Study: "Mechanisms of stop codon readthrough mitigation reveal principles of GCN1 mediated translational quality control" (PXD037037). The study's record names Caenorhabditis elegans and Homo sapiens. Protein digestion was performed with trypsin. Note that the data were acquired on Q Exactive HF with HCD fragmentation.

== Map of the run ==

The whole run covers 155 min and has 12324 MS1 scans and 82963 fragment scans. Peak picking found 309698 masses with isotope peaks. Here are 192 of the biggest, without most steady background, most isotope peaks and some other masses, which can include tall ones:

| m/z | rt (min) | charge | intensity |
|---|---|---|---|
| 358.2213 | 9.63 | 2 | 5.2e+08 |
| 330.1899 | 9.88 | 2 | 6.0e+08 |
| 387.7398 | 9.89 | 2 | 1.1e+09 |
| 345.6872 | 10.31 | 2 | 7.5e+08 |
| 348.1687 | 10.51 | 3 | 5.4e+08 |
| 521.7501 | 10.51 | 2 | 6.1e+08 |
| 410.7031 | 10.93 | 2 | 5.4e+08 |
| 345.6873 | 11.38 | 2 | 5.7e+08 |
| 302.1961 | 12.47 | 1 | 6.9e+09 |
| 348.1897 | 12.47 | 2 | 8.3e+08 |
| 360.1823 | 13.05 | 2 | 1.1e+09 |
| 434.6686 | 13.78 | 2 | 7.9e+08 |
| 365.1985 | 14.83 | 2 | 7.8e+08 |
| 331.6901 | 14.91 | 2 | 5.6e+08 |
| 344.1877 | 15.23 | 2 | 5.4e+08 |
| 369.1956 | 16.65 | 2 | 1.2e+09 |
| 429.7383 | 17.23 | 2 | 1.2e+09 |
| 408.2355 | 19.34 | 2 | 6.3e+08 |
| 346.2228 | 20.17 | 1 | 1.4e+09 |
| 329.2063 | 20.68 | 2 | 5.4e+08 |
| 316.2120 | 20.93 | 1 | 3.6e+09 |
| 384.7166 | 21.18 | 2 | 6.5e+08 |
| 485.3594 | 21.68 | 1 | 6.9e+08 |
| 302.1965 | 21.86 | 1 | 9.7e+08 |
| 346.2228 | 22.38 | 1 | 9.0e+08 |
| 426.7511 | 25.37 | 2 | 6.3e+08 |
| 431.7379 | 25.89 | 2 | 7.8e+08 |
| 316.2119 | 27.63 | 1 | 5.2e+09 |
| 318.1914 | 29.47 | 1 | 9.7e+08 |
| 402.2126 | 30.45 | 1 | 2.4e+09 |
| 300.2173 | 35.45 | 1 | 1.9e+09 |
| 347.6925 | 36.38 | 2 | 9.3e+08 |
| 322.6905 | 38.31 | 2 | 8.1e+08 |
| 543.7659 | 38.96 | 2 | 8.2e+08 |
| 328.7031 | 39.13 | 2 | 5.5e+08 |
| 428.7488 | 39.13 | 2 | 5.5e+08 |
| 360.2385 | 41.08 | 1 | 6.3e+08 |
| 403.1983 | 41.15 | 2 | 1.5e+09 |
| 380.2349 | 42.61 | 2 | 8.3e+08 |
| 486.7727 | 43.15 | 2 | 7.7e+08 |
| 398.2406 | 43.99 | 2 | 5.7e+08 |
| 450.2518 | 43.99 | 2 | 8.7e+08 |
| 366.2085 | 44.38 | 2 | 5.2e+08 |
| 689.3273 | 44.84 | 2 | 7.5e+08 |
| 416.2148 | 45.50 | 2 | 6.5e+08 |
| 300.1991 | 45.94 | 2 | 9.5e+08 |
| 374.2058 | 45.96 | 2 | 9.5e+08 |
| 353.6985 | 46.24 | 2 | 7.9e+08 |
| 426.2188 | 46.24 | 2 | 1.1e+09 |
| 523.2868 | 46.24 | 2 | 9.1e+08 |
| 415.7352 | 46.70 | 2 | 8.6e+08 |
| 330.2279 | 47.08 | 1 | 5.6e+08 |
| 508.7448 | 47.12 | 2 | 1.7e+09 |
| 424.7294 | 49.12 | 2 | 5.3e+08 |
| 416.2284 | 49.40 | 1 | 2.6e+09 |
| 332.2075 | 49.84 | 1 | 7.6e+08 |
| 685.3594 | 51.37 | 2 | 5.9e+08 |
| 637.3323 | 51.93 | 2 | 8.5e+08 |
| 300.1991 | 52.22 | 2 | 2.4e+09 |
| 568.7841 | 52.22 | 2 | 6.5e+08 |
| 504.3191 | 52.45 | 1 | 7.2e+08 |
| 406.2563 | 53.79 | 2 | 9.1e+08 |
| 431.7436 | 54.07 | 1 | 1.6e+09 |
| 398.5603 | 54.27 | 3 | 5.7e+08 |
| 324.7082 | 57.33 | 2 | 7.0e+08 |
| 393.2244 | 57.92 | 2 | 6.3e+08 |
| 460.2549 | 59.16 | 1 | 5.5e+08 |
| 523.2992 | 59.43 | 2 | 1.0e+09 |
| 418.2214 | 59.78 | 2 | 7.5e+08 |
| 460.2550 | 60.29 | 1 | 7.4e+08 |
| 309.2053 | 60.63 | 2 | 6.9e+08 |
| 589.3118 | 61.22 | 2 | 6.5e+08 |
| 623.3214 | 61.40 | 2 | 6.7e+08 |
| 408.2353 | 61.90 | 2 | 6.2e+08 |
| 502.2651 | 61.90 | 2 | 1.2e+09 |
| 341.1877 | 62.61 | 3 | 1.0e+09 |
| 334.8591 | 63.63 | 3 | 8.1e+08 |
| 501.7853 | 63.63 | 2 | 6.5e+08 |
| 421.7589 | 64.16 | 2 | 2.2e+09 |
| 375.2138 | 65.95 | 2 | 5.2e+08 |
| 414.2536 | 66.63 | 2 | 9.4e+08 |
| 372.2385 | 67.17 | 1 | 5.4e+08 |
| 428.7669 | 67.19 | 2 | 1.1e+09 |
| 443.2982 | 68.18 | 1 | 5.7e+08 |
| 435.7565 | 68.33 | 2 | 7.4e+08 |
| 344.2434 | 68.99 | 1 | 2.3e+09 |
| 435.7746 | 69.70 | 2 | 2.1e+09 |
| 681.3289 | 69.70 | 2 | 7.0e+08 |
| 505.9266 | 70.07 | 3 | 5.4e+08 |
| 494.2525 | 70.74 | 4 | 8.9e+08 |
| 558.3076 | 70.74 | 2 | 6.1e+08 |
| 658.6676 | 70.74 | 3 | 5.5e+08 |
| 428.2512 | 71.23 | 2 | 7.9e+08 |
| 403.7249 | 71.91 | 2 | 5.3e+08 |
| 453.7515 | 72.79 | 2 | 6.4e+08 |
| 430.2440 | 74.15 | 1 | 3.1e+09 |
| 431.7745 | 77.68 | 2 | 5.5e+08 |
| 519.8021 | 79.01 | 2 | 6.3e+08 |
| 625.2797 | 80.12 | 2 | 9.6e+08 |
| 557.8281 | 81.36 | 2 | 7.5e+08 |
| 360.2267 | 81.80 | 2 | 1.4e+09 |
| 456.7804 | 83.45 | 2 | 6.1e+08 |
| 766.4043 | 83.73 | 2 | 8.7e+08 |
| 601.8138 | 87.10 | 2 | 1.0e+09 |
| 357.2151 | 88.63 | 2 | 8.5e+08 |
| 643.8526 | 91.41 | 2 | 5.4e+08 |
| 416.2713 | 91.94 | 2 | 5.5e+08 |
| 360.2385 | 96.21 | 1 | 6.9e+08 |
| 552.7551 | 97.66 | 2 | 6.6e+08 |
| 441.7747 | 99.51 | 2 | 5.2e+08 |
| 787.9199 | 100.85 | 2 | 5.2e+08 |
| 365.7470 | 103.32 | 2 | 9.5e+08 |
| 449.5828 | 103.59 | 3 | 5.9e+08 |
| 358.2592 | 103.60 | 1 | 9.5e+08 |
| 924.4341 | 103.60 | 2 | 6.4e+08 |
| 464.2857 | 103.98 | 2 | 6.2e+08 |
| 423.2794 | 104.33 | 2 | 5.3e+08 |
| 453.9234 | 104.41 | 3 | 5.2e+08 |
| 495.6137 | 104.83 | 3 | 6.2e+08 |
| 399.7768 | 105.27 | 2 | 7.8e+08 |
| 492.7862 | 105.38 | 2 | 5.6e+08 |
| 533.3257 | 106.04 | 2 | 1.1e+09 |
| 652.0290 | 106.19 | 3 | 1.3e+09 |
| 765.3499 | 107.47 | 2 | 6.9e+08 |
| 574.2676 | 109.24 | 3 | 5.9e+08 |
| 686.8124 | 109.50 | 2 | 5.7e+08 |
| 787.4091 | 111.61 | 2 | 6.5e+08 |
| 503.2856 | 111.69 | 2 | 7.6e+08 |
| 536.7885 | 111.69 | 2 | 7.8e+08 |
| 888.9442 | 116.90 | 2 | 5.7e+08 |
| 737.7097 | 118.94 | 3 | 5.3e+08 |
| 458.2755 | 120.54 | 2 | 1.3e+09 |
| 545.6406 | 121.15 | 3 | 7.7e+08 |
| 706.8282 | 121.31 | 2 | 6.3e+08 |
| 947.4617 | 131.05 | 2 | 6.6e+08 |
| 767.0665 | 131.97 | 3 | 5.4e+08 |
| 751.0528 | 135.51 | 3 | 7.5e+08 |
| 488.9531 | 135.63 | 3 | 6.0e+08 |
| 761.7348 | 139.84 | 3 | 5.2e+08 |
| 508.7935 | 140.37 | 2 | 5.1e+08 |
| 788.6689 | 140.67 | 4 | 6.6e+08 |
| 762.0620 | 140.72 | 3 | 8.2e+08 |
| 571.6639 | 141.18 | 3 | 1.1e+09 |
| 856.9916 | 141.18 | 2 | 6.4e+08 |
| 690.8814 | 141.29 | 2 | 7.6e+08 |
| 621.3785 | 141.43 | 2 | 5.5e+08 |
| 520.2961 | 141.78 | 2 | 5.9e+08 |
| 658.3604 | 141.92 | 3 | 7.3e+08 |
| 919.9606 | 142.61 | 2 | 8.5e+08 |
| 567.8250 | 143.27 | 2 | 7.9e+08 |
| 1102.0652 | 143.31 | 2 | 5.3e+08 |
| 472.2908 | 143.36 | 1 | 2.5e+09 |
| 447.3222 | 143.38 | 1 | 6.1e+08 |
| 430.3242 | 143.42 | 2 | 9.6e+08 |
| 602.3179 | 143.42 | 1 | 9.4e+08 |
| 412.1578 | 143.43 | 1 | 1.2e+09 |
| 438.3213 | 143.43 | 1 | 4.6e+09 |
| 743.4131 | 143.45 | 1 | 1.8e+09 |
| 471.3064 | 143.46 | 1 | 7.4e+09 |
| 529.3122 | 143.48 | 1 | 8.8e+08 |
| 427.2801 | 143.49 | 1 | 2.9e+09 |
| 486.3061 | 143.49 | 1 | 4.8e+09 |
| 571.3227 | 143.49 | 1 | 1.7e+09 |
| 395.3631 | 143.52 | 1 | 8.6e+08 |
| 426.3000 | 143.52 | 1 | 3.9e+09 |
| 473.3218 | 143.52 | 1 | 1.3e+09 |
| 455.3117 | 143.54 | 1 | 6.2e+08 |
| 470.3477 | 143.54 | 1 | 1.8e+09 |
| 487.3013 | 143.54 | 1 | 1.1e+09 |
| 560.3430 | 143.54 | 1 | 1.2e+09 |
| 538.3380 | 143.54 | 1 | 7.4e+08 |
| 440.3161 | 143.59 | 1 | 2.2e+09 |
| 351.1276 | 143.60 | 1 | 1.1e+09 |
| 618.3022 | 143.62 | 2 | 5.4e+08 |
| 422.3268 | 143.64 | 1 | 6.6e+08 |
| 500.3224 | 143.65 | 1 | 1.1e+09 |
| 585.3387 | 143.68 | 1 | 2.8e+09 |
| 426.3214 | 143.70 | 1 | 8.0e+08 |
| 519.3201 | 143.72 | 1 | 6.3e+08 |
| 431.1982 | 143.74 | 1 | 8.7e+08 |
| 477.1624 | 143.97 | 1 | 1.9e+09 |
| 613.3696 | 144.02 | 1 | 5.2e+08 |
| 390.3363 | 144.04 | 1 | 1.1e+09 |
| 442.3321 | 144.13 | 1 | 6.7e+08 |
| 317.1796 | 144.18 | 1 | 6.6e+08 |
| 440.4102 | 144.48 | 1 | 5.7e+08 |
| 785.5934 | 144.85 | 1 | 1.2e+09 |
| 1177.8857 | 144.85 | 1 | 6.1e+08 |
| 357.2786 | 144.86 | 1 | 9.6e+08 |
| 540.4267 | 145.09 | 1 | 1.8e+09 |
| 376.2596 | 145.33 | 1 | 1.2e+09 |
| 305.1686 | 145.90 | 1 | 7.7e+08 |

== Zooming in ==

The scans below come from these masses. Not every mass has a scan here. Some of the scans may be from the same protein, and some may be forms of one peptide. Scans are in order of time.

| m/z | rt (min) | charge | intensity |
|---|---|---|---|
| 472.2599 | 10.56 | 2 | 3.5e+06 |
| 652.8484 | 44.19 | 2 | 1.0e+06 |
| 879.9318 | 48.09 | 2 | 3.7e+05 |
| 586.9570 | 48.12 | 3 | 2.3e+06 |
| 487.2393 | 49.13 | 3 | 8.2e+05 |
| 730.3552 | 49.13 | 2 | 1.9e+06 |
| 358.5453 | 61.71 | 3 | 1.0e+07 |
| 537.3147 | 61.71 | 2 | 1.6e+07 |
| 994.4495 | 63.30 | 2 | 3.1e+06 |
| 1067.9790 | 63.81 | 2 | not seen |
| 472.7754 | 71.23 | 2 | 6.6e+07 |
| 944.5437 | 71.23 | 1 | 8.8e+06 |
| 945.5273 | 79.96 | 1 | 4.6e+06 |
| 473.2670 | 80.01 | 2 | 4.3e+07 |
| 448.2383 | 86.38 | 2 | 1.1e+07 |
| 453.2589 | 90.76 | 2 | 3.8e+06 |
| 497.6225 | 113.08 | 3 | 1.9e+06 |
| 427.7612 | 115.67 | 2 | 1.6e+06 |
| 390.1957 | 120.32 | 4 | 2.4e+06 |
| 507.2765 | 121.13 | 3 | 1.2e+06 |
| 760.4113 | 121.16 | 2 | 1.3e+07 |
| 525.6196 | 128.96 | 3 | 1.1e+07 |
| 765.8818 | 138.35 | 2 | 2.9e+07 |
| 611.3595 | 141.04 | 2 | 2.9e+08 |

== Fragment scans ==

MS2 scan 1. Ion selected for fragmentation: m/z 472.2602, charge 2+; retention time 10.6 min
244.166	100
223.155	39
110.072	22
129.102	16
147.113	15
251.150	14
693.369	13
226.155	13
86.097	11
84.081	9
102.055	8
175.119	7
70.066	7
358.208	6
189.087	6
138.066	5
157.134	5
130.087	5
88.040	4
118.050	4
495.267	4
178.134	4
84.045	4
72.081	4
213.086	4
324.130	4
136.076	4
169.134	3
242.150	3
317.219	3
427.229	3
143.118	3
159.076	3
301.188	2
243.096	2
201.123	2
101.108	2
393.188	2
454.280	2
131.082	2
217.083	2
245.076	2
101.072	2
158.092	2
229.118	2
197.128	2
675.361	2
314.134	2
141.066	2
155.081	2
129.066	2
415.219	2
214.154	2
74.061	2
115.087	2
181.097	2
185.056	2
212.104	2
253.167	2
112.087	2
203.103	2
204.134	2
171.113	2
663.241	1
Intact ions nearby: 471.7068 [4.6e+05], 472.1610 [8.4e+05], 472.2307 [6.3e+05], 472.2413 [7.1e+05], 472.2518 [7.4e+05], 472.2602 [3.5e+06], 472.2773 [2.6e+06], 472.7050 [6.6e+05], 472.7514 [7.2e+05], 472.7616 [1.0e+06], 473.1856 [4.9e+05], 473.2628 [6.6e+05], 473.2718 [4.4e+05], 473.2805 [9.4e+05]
Candidates: {"HIPTHGPGK": "99%"}
Fragment annotation: a(2) 223.155, H immonium 110.072, y(1)-H2O 129.102, y(1) 147.113, b(2) 251.150, y(7) 693.369, L/I immonium 86.097, K-NH3 immonium 84.081, P immonium 70.066, y(4) 358.208, y(1)-NH3 130.087, y(5) 495.267, y(3) 301.188, K immonium 101.108, PTHG internal 393.188, y(7)-H2O 675.361, T immonium 74.061, GPG internal 212.104, y(2) 204.134

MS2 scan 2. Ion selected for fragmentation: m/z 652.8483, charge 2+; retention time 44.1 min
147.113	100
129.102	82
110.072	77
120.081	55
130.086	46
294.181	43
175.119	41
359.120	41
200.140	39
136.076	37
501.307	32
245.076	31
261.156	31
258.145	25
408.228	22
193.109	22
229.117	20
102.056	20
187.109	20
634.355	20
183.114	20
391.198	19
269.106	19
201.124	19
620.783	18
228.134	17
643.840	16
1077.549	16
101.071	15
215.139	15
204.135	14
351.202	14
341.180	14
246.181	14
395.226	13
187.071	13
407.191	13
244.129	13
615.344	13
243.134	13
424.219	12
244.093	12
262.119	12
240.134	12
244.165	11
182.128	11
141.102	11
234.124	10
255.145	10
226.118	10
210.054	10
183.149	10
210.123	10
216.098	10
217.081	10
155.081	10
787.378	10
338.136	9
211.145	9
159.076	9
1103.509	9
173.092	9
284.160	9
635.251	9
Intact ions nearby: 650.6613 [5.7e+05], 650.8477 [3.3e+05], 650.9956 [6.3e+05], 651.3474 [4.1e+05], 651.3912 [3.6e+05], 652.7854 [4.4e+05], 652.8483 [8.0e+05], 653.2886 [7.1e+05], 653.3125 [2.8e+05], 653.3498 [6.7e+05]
Candidates: {"QVFEK(cm)NPGTVK": "60%"}
Fragment annotation: y(1) 147.113, y(1)-H2O 129.102, F immonium 120.081, y(1)-NH3 130.086, a(2) 200.140, y(5) 501.307, GTV internal 258.145, E immonium 102.056, b(2) 228.134, precursor-H2O^2 643.840, y(9) 1077.549, a(1) 101.071, y(2) 246.181, y(6) 615.344, GTV-H2O internal 240.134, b(2)-H2O 210.123

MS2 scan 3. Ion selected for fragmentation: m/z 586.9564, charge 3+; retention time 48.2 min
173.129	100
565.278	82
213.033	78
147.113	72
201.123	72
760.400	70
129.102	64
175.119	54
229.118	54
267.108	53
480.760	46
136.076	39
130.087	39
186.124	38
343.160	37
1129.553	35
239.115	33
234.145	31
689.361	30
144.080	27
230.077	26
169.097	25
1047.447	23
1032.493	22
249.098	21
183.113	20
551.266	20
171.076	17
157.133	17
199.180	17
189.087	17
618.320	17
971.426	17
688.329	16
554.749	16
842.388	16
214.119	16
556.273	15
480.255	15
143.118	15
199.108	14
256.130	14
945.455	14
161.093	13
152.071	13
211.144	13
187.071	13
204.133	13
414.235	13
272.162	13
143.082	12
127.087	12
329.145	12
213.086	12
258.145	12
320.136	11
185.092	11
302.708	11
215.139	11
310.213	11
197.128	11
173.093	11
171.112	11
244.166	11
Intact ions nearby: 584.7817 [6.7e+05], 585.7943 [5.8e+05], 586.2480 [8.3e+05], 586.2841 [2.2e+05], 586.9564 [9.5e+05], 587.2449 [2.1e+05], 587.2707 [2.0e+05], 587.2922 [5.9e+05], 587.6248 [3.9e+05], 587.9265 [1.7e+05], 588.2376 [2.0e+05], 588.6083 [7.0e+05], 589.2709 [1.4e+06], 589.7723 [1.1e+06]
Candidates: {"LN(deam)NVSTPSGSLHTSESK": "98%"}
Fragment annotation: y(11)^2 565.278, y(1) 147.113, a(2) 201.123, y(1)-H2O 129.102, b(2) 229.118, y(1)-NH3 130.087, b(3) 343.160, y(11) 1129.553, y(2) 234.145, y(10) 1032.493, y(5) 551.266, y(6) 688.329, y(11)-H2O^2 556.273, y(9) 945.455, N(deam)NV internal 329.145, GSL internal 258.145, y(3)-H2O^2 173.093

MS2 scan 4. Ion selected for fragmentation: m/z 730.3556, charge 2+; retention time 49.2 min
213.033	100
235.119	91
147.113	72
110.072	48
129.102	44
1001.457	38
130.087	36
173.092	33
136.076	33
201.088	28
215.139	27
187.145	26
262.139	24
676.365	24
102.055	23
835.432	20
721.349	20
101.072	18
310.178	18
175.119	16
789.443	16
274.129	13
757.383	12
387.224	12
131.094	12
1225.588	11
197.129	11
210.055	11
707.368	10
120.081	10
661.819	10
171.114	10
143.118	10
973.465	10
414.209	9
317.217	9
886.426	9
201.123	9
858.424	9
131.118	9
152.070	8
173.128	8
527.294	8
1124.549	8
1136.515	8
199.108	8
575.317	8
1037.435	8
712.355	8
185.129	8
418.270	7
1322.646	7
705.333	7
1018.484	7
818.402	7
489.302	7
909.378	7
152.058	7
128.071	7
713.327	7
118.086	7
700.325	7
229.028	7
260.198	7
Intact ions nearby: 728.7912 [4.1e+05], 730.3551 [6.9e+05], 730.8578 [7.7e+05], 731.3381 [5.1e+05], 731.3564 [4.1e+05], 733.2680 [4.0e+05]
Candidates: {"HPTGC(cam)INEQLYK": "99%"}
Fragment annotation: b(2) 235.119, y(1) 147.113, H immonium 110.072, y(1)-H2O 129.102, y(1)-NH3 130.087, Y immonium 136.076, E immonium 102.055, precursor-H2O^2 721.349, Q immonium 101.072, y(2) 310.178, y(10) 1225.588, y(11)^2 661.819, y(9) 1124.549, b(9) 1037.435, y(11) 1322.646, b(8) 909.378

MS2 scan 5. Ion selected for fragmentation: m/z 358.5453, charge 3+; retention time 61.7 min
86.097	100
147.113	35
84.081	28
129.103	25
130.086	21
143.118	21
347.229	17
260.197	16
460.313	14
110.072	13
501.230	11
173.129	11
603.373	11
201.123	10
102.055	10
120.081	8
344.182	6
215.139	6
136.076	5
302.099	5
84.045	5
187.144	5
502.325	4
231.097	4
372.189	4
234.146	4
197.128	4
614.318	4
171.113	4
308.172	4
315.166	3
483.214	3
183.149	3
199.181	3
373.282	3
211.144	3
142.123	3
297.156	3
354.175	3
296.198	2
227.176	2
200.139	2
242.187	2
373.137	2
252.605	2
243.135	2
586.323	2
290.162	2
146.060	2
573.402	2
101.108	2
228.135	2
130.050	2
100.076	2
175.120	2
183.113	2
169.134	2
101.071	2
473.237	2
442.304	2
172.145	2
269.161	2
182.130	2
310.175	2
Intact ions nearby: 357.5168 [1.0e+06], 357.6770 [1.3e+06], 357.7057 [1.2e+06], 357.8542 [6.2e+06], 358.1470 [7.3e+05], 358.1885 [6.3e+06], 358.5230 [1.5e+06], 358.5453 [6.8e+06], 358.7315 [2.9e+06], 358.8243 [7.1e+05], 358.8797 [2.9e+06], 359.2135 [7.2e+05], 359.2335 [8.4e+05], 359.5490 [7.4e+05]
Candidates: {"KAN(deam)GEILSIK": "98%"}
Fragment annotation: L/I immonium 86.097, y(1) 147.113, K-NH3 immonium 84.081, y(1)-H2O 129.103, y(1)-NH3 130.086, y(3) 347.229, y(2) 260.197, y(4) 460.313, b(5) 501.230, LS-CO internal 173.129, LS internal 201.123, E immonium 102.055, EI-CO internal 215.139, N(deam)GE internal 302.099, E-H2O immonium 84.045, b(4) 372.189, b(6) 614.318, b(3) 315.166, IL-CO internal 199.181, b(3)-H2O 297.156, b(4)-H2O 354.175, IL internal 227.176, b(2) 200.139, y(2)-H2O 242.187, AN(deam)GE internal 373.137, EI internal 243.135, a(6) 586.323, y(5) 573.402, a(1) 101.108, b(2)-NH3 183.113, a(5) 473.237, y(4)-H2O 442.304, a(2) 172.145, b(2)-H2O 182.130

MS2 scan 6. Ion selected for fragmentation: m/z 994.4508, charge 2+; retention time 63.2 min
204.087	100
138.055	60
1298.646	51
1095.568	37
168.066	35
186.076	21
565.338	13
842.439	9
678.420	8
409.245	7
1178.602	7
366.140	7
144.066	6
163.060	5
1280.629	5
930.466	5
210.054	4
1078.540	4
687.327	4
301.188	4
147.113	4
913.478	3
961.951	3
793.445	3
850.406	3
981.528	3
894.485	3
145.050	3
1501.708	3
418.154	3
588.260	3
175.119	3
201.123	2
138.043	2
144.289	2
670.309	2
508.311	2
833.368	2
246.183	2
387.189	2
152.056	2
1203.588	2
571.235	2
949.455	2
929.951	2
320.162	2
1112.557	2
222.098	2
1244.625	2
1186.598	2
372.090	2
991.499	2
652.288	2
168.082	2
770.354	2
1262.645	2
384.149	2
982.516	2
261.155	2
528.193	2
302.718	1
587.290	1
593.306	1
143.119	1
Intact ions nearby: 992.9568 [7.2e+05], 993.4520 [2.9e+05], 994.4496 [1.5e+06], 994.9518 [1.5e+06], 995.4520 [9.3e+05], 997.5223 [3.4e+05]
Candidates: {"N(HexNAc2Hex3)STDIGVYVK": "90%"}
Fragment annotation: HexNAc 204.087, HexNAc fragment 138.055, Y1 1298.646, Y0 1095.568, HexNAc-2H2O 168.066, HexNAc-H2O 186.076, y(5) 565.338, y(6) 678.420, y(3) 409.245, HexHexNAc 366.140, HexNAc fragment 144.066, b(7) 687.327, y(1) 147.113, y(7) 793.445, b(8) 850.406, y(9) 981.528, y(8) 894.485, Y2 1501.708, b(4) 418.154, b(6) 588.260, b(7)-NH3 670.309, y(4) 508.311, b(8)-NH3 833.368, y(2) 246.183, TDIG internal 387.189, b(6)-NH3 571.235, b(9) 949.455, GVY internal 320.162, Hex2HexNAc 528.193

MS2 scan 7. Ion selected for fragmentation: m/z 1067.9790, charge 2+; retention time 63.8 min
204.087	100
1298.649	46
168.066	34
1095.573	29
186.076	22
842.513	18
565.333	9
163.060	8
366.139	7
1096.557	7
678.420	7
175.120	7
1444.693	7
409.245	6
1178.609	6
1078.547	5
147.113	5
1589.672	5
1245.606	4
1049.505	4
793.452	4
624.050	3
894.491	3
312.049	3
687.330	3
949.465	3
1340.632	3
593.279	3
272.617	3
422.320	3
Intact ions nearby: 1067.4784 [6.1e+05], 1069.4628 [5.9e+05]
Candidates: {"N(HexNAc2Hex3Fuc1)STDIGVYVK via the M+1 peak": "90%"}
Fragment annotation: HexNAc 204.087, Y1 1298.649, HexNAc-2H2O 168.066, Y0 1095.573, HexNAc-H2O 186.076, y(5) 565.333, HexHexNAc 366.139, y(6) 678.420, Y1+Fuc 1444.693, y(3) 409.245, y(1) 147.113, y(7) 793.452, y(8) 894.491, b(7) 687.330, b(9) 949.465

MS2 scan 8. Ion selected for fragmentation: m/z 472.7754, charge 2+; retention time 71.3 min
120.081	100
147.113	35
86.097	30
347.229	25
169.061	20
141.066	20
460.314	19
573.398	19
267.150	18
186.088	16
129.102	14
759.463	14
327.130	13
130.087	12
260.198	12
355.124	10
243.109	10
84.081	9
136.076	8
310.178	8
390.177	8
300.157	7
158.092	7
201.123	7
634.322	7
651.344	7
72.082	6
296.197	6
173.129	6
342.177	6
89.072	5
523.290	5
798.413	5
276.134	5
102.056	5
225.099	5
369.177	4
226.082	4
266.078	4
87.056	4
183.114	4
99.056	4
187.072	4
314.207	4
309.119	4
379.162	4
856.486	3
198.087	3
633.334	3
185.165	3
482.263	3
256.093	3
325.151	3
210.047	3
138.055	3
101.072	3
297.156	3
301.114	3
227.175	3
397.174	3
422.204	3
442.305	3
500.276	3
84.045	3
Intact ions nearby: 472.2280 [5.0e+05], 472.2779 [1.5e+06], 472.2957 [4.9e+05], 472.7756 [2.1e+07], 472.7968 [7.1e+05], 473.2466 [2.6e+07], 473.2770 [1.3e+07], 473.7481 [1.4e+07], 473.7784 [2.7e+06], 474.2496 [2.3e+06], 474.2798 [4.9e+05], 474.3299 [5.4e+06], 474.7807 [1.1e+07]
Compared with scan 5, this peptide measures about 129.08 Da lighter. Recurring here: that scan's y(1), y(2), y(3), y(4) and y(5). Shifted by that mass: scan 5's b(3) to 186.088 (b(2) here), b(4) to 243.109 (b(3) here).
Candidates: {"ANGEILSIK": "99%"}
Fragment annotation: y(1) 147.113, L/I immonium 86.097, y(3) 347.229, b(2)-NH3 169.061, y(4) 460.314, y(5) 573.398, b(2) 186.088, y(1)-H2O 129.102, y(7) 759.463, y(1)-NH3 130.087, y(2) 260.198, b(4)-NH3 355.124, b(3) 243.109, K-NH3 immonium 84.081, GEI internal 300.157, a(2) 158.092, LS internal 201.123, ILS-H2O internal 296.197, LS-CO internal 173.129, E immonium 102.056, b(3)-H2O 225.099, b(3)-NH3 226.082, N immonium 87.056, LS-H2O internal 183.114, GE internal 187.072, ILS internal 314.207, y(8)-NH3 856.486, NGE internal 301.114, IL internal 227.175, y(4)-H2O 442.305, E-H2O immonium 84.045

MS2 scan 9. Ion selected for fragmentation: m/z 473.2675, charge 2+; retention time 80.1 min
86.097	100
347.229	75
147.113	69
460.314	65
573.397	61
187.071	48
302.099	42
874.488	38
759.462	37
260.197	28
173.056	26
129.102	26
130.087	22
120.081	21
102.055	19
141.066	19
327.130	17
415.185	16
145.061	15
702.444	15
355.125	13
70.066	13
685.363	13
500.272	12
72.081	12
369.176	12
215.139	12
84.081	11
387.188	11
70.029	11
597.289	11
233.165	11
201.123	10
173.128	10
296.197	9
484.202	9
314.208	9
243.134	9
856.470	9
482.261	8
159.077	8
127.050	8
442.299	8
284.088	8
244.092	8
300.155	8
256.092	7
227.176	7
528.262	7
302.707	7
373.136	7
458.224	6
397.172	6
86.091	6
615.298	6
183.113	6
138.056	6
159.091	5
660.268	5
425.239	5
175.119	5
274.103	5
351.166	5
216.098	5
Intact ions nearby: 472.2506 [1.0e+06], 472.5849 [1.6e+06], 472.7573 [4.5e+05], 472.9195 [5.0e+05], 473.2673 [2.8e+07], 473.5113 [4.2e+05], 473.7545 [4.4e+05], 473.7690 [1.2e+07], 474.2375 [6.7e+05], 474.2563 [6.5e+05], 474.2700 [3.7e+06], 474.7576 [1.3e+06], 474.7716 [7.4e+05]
Relative to scan 8, the neutral mass is about 0.98 Da heavier. Shared peaks include scan 8's y(1), y(2), y(3), y(4), y(5) and y(7). Moved by the same mass: that scan's b(2) to 187.071, b(3) to 244.092.
Candidates: {"AN(deam)GEILSIK": "99%"}
Fragment annotation: L/I immonium 86.097, y(3) 347.229, y(1) 147.113, y(4) 460.314, y(5) 573.397, b(2) 187.071, N(deam)GE internal 302.099, y(8) 874.488, y(7) 759.462, y(2) 260.197, N(deam)G internal 173.056, y(1)-H2O 129.102, y(1)-NH3 130.087, E immonium 102.055, N(deam)GEI internal 415.185, N(deam)G-CO internal 145.061, y(6) 702.444, b(4)-H2O 355.125, EI-CO internal 215.139, K-NH3 immonium 84.081, LS internal 201.123, LS-CO internal 173.128, ILS-H2O internal 296.197, ILS internal 314.208, EI internal 243.134, y(8)-H2O 856.470, a(2) 159.077, y(4)-H2O 442.299, N(deam)GE-H2O internal 284.088, b(3) 244.092, GEI internal 300.155, IL internal 227.176, b(4) 373.136, LS-H2O internal 183.113, a(3) 216.098

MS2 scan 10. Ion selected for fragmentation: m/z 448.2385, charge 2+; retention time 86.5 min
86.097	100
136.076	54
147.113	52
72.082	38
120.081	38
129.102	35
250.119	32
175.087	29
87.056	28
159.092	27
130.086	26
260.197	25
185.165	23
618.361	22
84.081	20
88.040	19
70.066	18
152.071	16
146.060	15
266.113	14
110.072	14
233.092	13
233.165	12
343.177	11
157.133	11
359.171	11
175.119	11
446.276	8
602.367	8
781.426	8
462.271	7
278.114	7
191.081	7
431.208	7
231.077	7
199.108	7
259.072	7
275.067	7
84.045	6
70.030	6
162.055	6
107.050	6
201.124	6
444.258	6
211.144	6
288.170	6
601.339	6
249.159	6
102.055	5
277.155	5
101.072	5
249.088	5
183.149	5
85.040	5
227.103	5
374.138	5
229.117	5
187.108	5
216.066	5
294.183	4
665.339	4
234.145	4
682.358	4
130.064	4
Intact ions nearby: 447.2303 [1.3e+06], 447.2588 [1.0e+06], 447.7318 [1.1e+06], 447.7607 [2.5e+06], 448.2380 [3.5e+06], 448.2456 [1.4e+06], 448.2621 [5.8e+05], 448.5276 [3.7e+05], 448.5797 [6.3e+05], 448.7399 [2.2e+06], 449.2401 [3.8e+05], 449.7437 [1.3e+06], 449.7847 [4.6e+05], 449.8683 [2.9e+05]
Candidates: {"NYGVW(ox)LK": "75%"}
Fragment annotation: L/I immonium 86.097, Y immonium 136.076, y(1) 147.113, V immonium 72.082, y(1)-H2O 129.102, a(2) 250.119, a(1) 87.056, W immonium 159.092, y(1)-NH3 130.086, y(2) 260.197, y(5) 618.361, K-NH3 immonium 84.081, GVW(ox) internal 359.171, y(6) 781.426, y(3) 462.271, b(2) 278.114, y(3)-H2O 444.258, y(5)-NH3 601.339

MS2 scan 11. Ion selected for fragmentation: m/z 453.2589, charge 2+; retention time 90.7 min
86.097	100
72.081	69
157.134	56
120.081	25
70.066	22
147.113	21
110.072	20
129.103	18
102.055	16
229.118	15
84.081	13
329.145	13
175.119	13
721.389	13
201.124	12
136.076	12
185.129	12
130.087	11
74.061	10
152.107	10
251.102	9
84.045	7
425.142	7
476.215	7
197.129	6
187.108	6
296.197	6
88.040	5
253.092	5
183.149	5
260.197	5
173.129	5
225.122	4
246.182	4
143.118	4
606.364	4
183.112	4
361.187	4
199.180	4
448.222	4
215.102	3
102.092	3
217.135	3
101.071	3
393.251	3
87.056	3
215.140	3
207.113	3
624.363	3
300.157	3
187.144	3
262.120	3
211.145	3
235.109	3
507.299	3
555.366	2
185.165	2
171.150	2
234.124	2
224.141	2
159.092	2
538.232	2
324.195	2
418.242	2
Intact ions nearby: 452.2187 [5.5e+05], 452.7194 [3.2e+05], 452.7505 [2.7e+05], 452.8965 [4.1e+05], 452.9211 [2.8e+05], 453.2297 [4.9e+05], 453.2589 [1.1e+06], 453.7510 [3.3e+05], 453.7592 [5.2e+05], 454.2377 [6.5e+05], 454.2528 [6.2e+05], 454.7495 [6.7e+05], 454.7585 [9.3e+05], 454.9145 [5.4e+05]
Candidates: {"ALDVNFVK": "99%"}
Fragment annotation: L/I immonium 86.097, V immonium 72.081, a(2) 157.134, F immonium 120.081, y(1) 147.113, y(1)-H2O 129.103, LD internal 229.118, K-NH3 immonium 84.081, DVN internal 329.145, y(6) 721.389, LD-CO internal 201.124, b(2) 185.129, y(1)-NH3 130.087, DVNF internal 476.215, DV-CO internal 187.108, D immonium 88.040, y(2) 246.182, y(5) 606.364, VNF internal 361.187, DV internal 215.102, y(3) 393.251, N immonium 87.056, b(3) 300.157, NF internal 262.120, y(4) 507.299, NF-CO internal 234.124

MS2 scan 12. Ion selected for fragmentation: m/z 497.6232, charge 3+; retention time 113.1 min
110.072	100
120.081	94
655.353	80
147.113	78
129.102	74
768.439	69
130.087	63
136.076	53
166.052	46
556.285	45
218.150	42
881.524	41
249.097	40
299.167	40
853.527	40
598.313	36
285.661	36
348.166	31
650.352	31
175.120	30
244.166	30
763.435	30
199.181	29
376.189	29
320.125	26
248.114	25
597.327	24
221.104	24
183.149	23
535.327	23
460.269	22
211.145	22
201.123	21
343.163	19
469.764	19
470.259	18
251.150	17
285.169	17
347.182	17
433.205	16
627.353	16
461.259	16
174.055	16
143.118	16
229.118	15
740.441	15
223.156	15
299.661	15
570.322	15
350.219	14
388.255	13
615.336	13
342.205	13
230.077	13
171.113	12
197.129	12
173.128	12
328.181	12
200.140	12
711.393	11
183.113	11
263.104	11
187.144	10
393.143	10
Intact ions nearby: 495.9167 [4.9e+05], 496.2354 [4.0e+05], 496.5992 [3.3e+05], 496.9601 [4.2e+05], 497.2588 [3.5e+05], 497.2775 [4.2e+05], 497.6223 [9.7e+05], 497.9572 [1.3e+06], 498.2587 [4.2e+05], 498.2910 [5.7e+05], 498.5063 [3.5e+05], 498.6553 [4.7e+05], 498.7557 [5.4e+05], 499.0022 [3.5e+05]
Candidates: {"QHVLHIIDFGLAK": "99%"}
Fragment annotation: H immonium 110.072, F immonium 120.081, y(1) 147.113, y(1)-H2O 129.102, y(1)-NH3 130.087, y(2) 218.150, b(2)-NH3 249.097, b(5)-H2O^2 299.167, b(5)-NH3 598.313, b(3)-NH3 348.166, y(6) 650.352, y(7) 763.435, IDF internal 376.189, DFG internal 320.125, b(2)-H2O 248.114, b(5)-H2O 597.327, y(5) 535.327, b(4)-H2O 460.269, y(2)-NH3 201.123, b(8)-H2O^2 469.764, b(8)-NH3^2 470.259, LH internal 251.150, b(3)-H2O 347.182, IDFG internal 433.205, GL-CO internal 143.118, ID internal 229.118, LH-CO internal 223.156, b(5)-NH3^2 299.661, HVL internal 350.219, y(4) 388.255, b(5) 615.336, IID internal 342.205, GL internal 171.113, y(2)-H2O 200.140, b(6)-NH3 711.393, DF internal 263.104

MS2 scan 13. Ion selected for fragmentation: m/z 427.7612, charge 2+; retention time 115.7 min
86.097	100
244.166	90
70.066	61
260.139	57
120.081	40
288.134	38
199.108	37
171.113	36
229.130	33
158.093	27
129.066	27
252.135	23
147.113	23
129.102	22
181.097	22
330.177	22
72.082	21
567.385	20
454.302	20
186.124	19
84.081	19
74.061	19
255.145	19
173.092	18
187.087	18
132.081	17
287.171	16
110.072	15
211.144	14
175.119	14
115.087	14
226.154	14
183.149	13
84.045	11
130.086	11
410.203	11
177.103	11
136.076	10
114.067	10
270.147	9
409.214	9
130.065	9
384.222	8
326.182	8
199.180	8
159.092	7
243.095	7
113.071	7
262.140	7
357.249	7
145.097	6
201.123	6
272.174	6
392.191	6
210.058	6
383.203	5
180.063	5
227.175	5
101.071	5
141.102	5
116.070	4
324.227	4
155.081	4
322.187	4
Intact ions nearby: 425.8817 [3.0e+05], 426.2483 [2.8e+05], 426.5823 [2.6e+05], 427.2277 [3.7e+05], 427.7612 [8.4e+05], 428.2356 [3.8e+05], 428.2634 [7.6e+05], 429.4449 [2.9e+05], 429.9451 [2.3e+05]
Candidates: {"TWLPLPK": "98%"}
Fragment annotation: L/I immonium 86.097, y(2) 244.166, P immonium 70.066, a(2) 260.139, b(2) 288.134, y(1) 147.113, y(1)-H2O 129.102, y(5) 567.385, y(4) 454.302, K-NH3 immonium 84.081, a(1) 74.061, y(2)-H2O 226.154, y(1)-NH3 130.086, W immonium 159.092, y(3) 357.249, b(3)-H2O 383.203, LPL internal 324.227

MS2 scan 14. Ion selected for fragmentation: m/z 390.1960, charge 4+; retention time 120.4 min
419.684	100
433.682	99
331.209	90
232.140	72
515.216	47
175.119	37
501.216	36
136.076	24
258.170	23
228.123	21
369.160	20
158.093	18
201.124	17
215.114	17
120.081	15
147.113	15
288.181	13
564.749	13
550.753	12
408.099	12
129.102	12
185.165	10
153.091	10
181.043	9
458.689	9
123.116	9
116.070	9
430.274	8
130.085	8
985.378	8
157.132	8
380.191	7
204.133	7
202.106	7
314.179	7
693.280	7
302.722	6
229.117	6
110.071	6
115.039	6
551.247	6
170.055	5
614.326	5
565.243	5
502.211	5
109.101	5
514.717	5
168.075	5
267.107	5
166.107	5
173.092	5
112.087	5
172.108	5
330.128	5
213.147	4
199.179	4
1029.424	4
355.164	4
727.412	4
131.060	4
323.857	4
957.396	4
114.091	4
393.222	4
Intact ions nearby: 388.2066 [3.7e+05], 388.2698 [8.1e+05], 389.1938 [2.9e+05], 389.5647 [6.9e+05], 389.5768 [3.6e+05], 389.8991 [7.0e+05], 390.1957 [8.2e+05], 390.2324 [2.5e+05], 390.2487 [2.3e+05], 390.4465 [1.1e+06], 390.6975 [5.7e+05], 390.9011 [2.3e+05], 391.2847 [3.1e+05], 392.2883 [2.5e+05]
Candidates: {"ALGETLNEYVVVGR with a calcium ion in place of two protons (+37.947 Da); the site is not settled": "40%"}
Fragment annotation: y(3) 331.209, y(2) 232.140, y(1) 175.119, Y immonium 136.076, y(1)-NH3 158.093, y(2)-NH3 215.114, y(4) 430.274, a(2) 157.132, y(3)-NH3 314.179, y(3)^2 166.107, R-NH3 immonium 112.087, b(9) 1029.424

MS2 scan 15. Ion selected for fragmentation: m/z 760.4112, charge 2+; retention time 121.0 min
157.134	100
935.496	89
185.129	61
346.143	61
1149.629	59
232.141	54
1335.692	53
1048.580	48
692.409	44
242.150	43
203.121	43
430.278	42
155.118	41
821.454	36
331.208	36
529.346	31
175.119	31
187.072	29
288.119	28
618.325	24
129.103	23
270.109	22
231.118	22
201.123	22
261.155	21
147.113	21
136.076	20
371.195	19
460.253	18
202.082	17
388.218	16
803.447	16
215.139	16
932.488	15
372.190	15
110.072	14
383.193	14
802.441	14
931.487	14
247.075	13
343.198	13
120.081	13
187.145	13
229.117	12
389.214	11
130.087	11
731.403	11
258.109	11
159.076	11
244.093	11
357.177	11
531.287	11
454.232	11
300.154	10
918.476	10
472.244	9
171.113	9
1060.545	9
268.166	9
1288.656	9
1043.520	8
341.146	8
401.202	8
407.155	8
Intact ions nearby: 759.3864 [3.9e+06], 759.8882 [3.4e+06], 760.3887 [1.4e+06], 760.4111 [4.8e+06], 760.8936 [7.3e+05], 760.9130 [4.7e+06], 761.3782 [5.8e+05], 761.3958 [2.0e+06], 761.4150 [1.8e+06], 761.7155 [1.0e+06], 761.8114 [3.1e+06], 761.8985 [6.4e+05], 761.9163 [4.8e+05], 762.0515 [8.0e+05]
Candidates: {"ALGETLNEYVVVGR": "99%"}
Fragment annotation: a(2) 157.134, y(8) 935.496, b(2) 185.129, y(10) 1149.629, y(2) 232.141, y(12) 1335.692, y(9) 1048.580, y(6) 692.409, b(3) 242.150, y(4) 430.278, y(7) 821.454, y(3) 331.208, y(5) 529.346, y(1) 175.119, GE internal 187.072, GET internal 288.119, GET-H2O internal 270.109, Y immonium 136.076, b(4) 371.195, y(7)-H2O 803.447, TL internal 215.139, a(4) 343.198, TL-CO internal 187.145, GE-CO internal 159.076, NE internal 244.093, LNE internal 357.177, b(5)-H2O 454.232, LGE internal 300.154, y(8)-NH3 918.476, b(5) 472.244, LG internal 171.113, LGET internal 401.202, NEY internal 407.155
Further peaks fit a co-eluting peptide: VMDLQEALSAAQNK [z=2] - y(1) 147.113, b(2) 231.118, y(2) 261.155, b(3) 346.143, y(3) 389.214, y(4) 460.253, y(5) 531.287, y(6) 618.325, y(7) 731.403, y(8) 802.441, y(9) 931.487

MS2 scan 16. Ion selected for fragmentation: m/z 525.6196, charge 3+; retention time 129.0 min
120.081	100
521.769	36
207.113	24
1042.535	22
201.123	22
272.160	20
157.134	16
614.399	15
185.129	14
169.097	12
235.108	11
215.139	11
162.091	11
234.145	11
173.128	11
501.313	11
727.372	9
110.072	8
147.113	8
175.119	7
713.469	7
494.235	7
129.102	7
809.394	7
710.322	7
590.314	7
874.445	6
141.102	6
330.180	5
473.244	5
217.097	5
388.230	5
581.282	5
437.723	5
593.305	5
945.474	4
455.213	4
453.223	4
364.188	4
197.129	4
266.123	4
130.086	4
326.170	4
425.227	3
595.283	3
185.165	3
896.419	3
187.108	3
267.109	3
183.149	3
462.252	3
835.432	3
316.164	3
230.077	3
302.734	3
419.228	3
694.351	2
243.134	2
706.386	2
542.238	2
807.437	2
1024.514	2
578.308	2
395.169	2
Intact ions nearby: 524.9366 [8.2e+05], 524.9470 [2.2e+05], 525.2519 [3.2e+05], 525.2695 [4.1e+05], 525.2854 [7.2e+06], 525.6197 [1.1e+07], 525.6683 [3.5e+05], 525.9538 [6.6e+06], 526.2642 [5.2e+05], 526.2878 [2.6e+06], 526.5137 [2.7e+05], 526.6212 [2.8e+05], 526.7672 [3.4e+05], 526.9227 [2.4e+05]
Candidates: unknown

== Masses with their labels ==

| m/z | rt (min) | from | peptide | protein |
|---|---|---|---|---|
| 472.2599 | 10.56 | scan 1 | HIPTHGPGK | gana-1 |
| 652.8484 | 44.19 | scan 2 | QVFEK(cm)NPGTVK (uncertain) | rpl-18A, if the peptide is right |
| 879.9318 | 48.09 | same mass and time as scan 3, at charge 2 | LN(deam)NVSTPSGSLHTSESK | csnk-1 |
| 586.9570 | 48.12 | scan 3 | LN(deam)NVSTPSGSLHTSESK | csnk-1 |
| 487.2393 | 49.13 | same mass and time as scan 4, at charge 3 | HPTGC(cam)INEQLYK | gana-1 |
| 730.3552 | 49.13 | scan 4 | HPTGC(cam)INEQLYK | gana-1 |
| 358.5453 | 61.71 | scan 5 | KAN(deam)GEILSIK | rpl-18A |
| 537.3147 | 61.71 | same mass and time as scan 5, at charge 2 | KAN(deam)GEILSIK | rpl-18A |
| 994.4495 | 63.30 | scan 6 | N(HexNAc2Hex3)STDIGVYVK | gana-1 |
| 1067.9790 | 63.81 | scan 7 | N(HexNAc2Hex3Fuc1)STDIGVYVK via the M+1 peak | gana-1 |
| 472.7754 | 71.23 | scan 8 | ANGEILSIK | rpl-18A |
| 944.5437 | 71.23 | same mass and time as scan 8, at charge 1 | ANGEILSIK | rpl-18A |
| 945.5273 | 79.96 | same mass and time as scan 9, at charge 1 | AN(deam)GEILSIK | rpl-18A |
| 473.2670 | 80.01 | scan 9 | AN(deam)GEILSIK | rpl-18A |
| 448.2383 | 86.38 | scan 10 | NYGVW(ox)LK (uncertain) | rpl-18A, if the peptide is right |
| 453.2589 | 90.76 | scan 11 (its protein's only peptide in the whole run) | ALDVNFVK | asps-1 (rests on one peptide) |
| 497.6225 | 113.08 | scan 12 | QHVLHIIDFGLAK | csnk-1 |
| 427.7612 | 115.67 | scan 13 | TWLPLPK | Elongation factor-like 1 (O17944) |
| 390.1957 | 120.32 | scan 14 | ALGETLNEYVVVGR + a calcium ion in place of two protons (+37.947 Da) (site open) (only a guess) | rpl-18A, if the peptide is right |
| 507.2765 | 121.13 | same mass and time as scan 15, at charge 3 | ALGETLNEYVVVGR | rpl-18A |
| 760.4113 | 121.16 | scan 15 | ALGETLNEYVVVGR | rpl-18A |
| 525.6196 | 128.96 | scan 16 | unknown | - |
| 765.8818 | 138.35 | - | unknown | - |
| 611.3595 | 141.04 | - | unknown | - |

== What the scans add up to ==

- Scans 1, 4, 6 and 7: 3 peptides of Alpha-galactosidase (gana-1, Q21801). These scans cover residues 43-54, 237-245 and 317-326 of its 451 residues.
- Scans 3 and 12: 2 peptides of Casein kinase I gamma (csnk-1, Q8WQ99). These scans cover residues 163-175 and 315-331 of its 407 residues.
- Scans 5, 8, 9 and 15: 3 peptides of Large ribosomal subunit protein eL20 (rpl-18A, O44480). These scans cover residues 5-18 and 59-68 of its 180 residues. Scans 2, 10 and 14 may belong here too.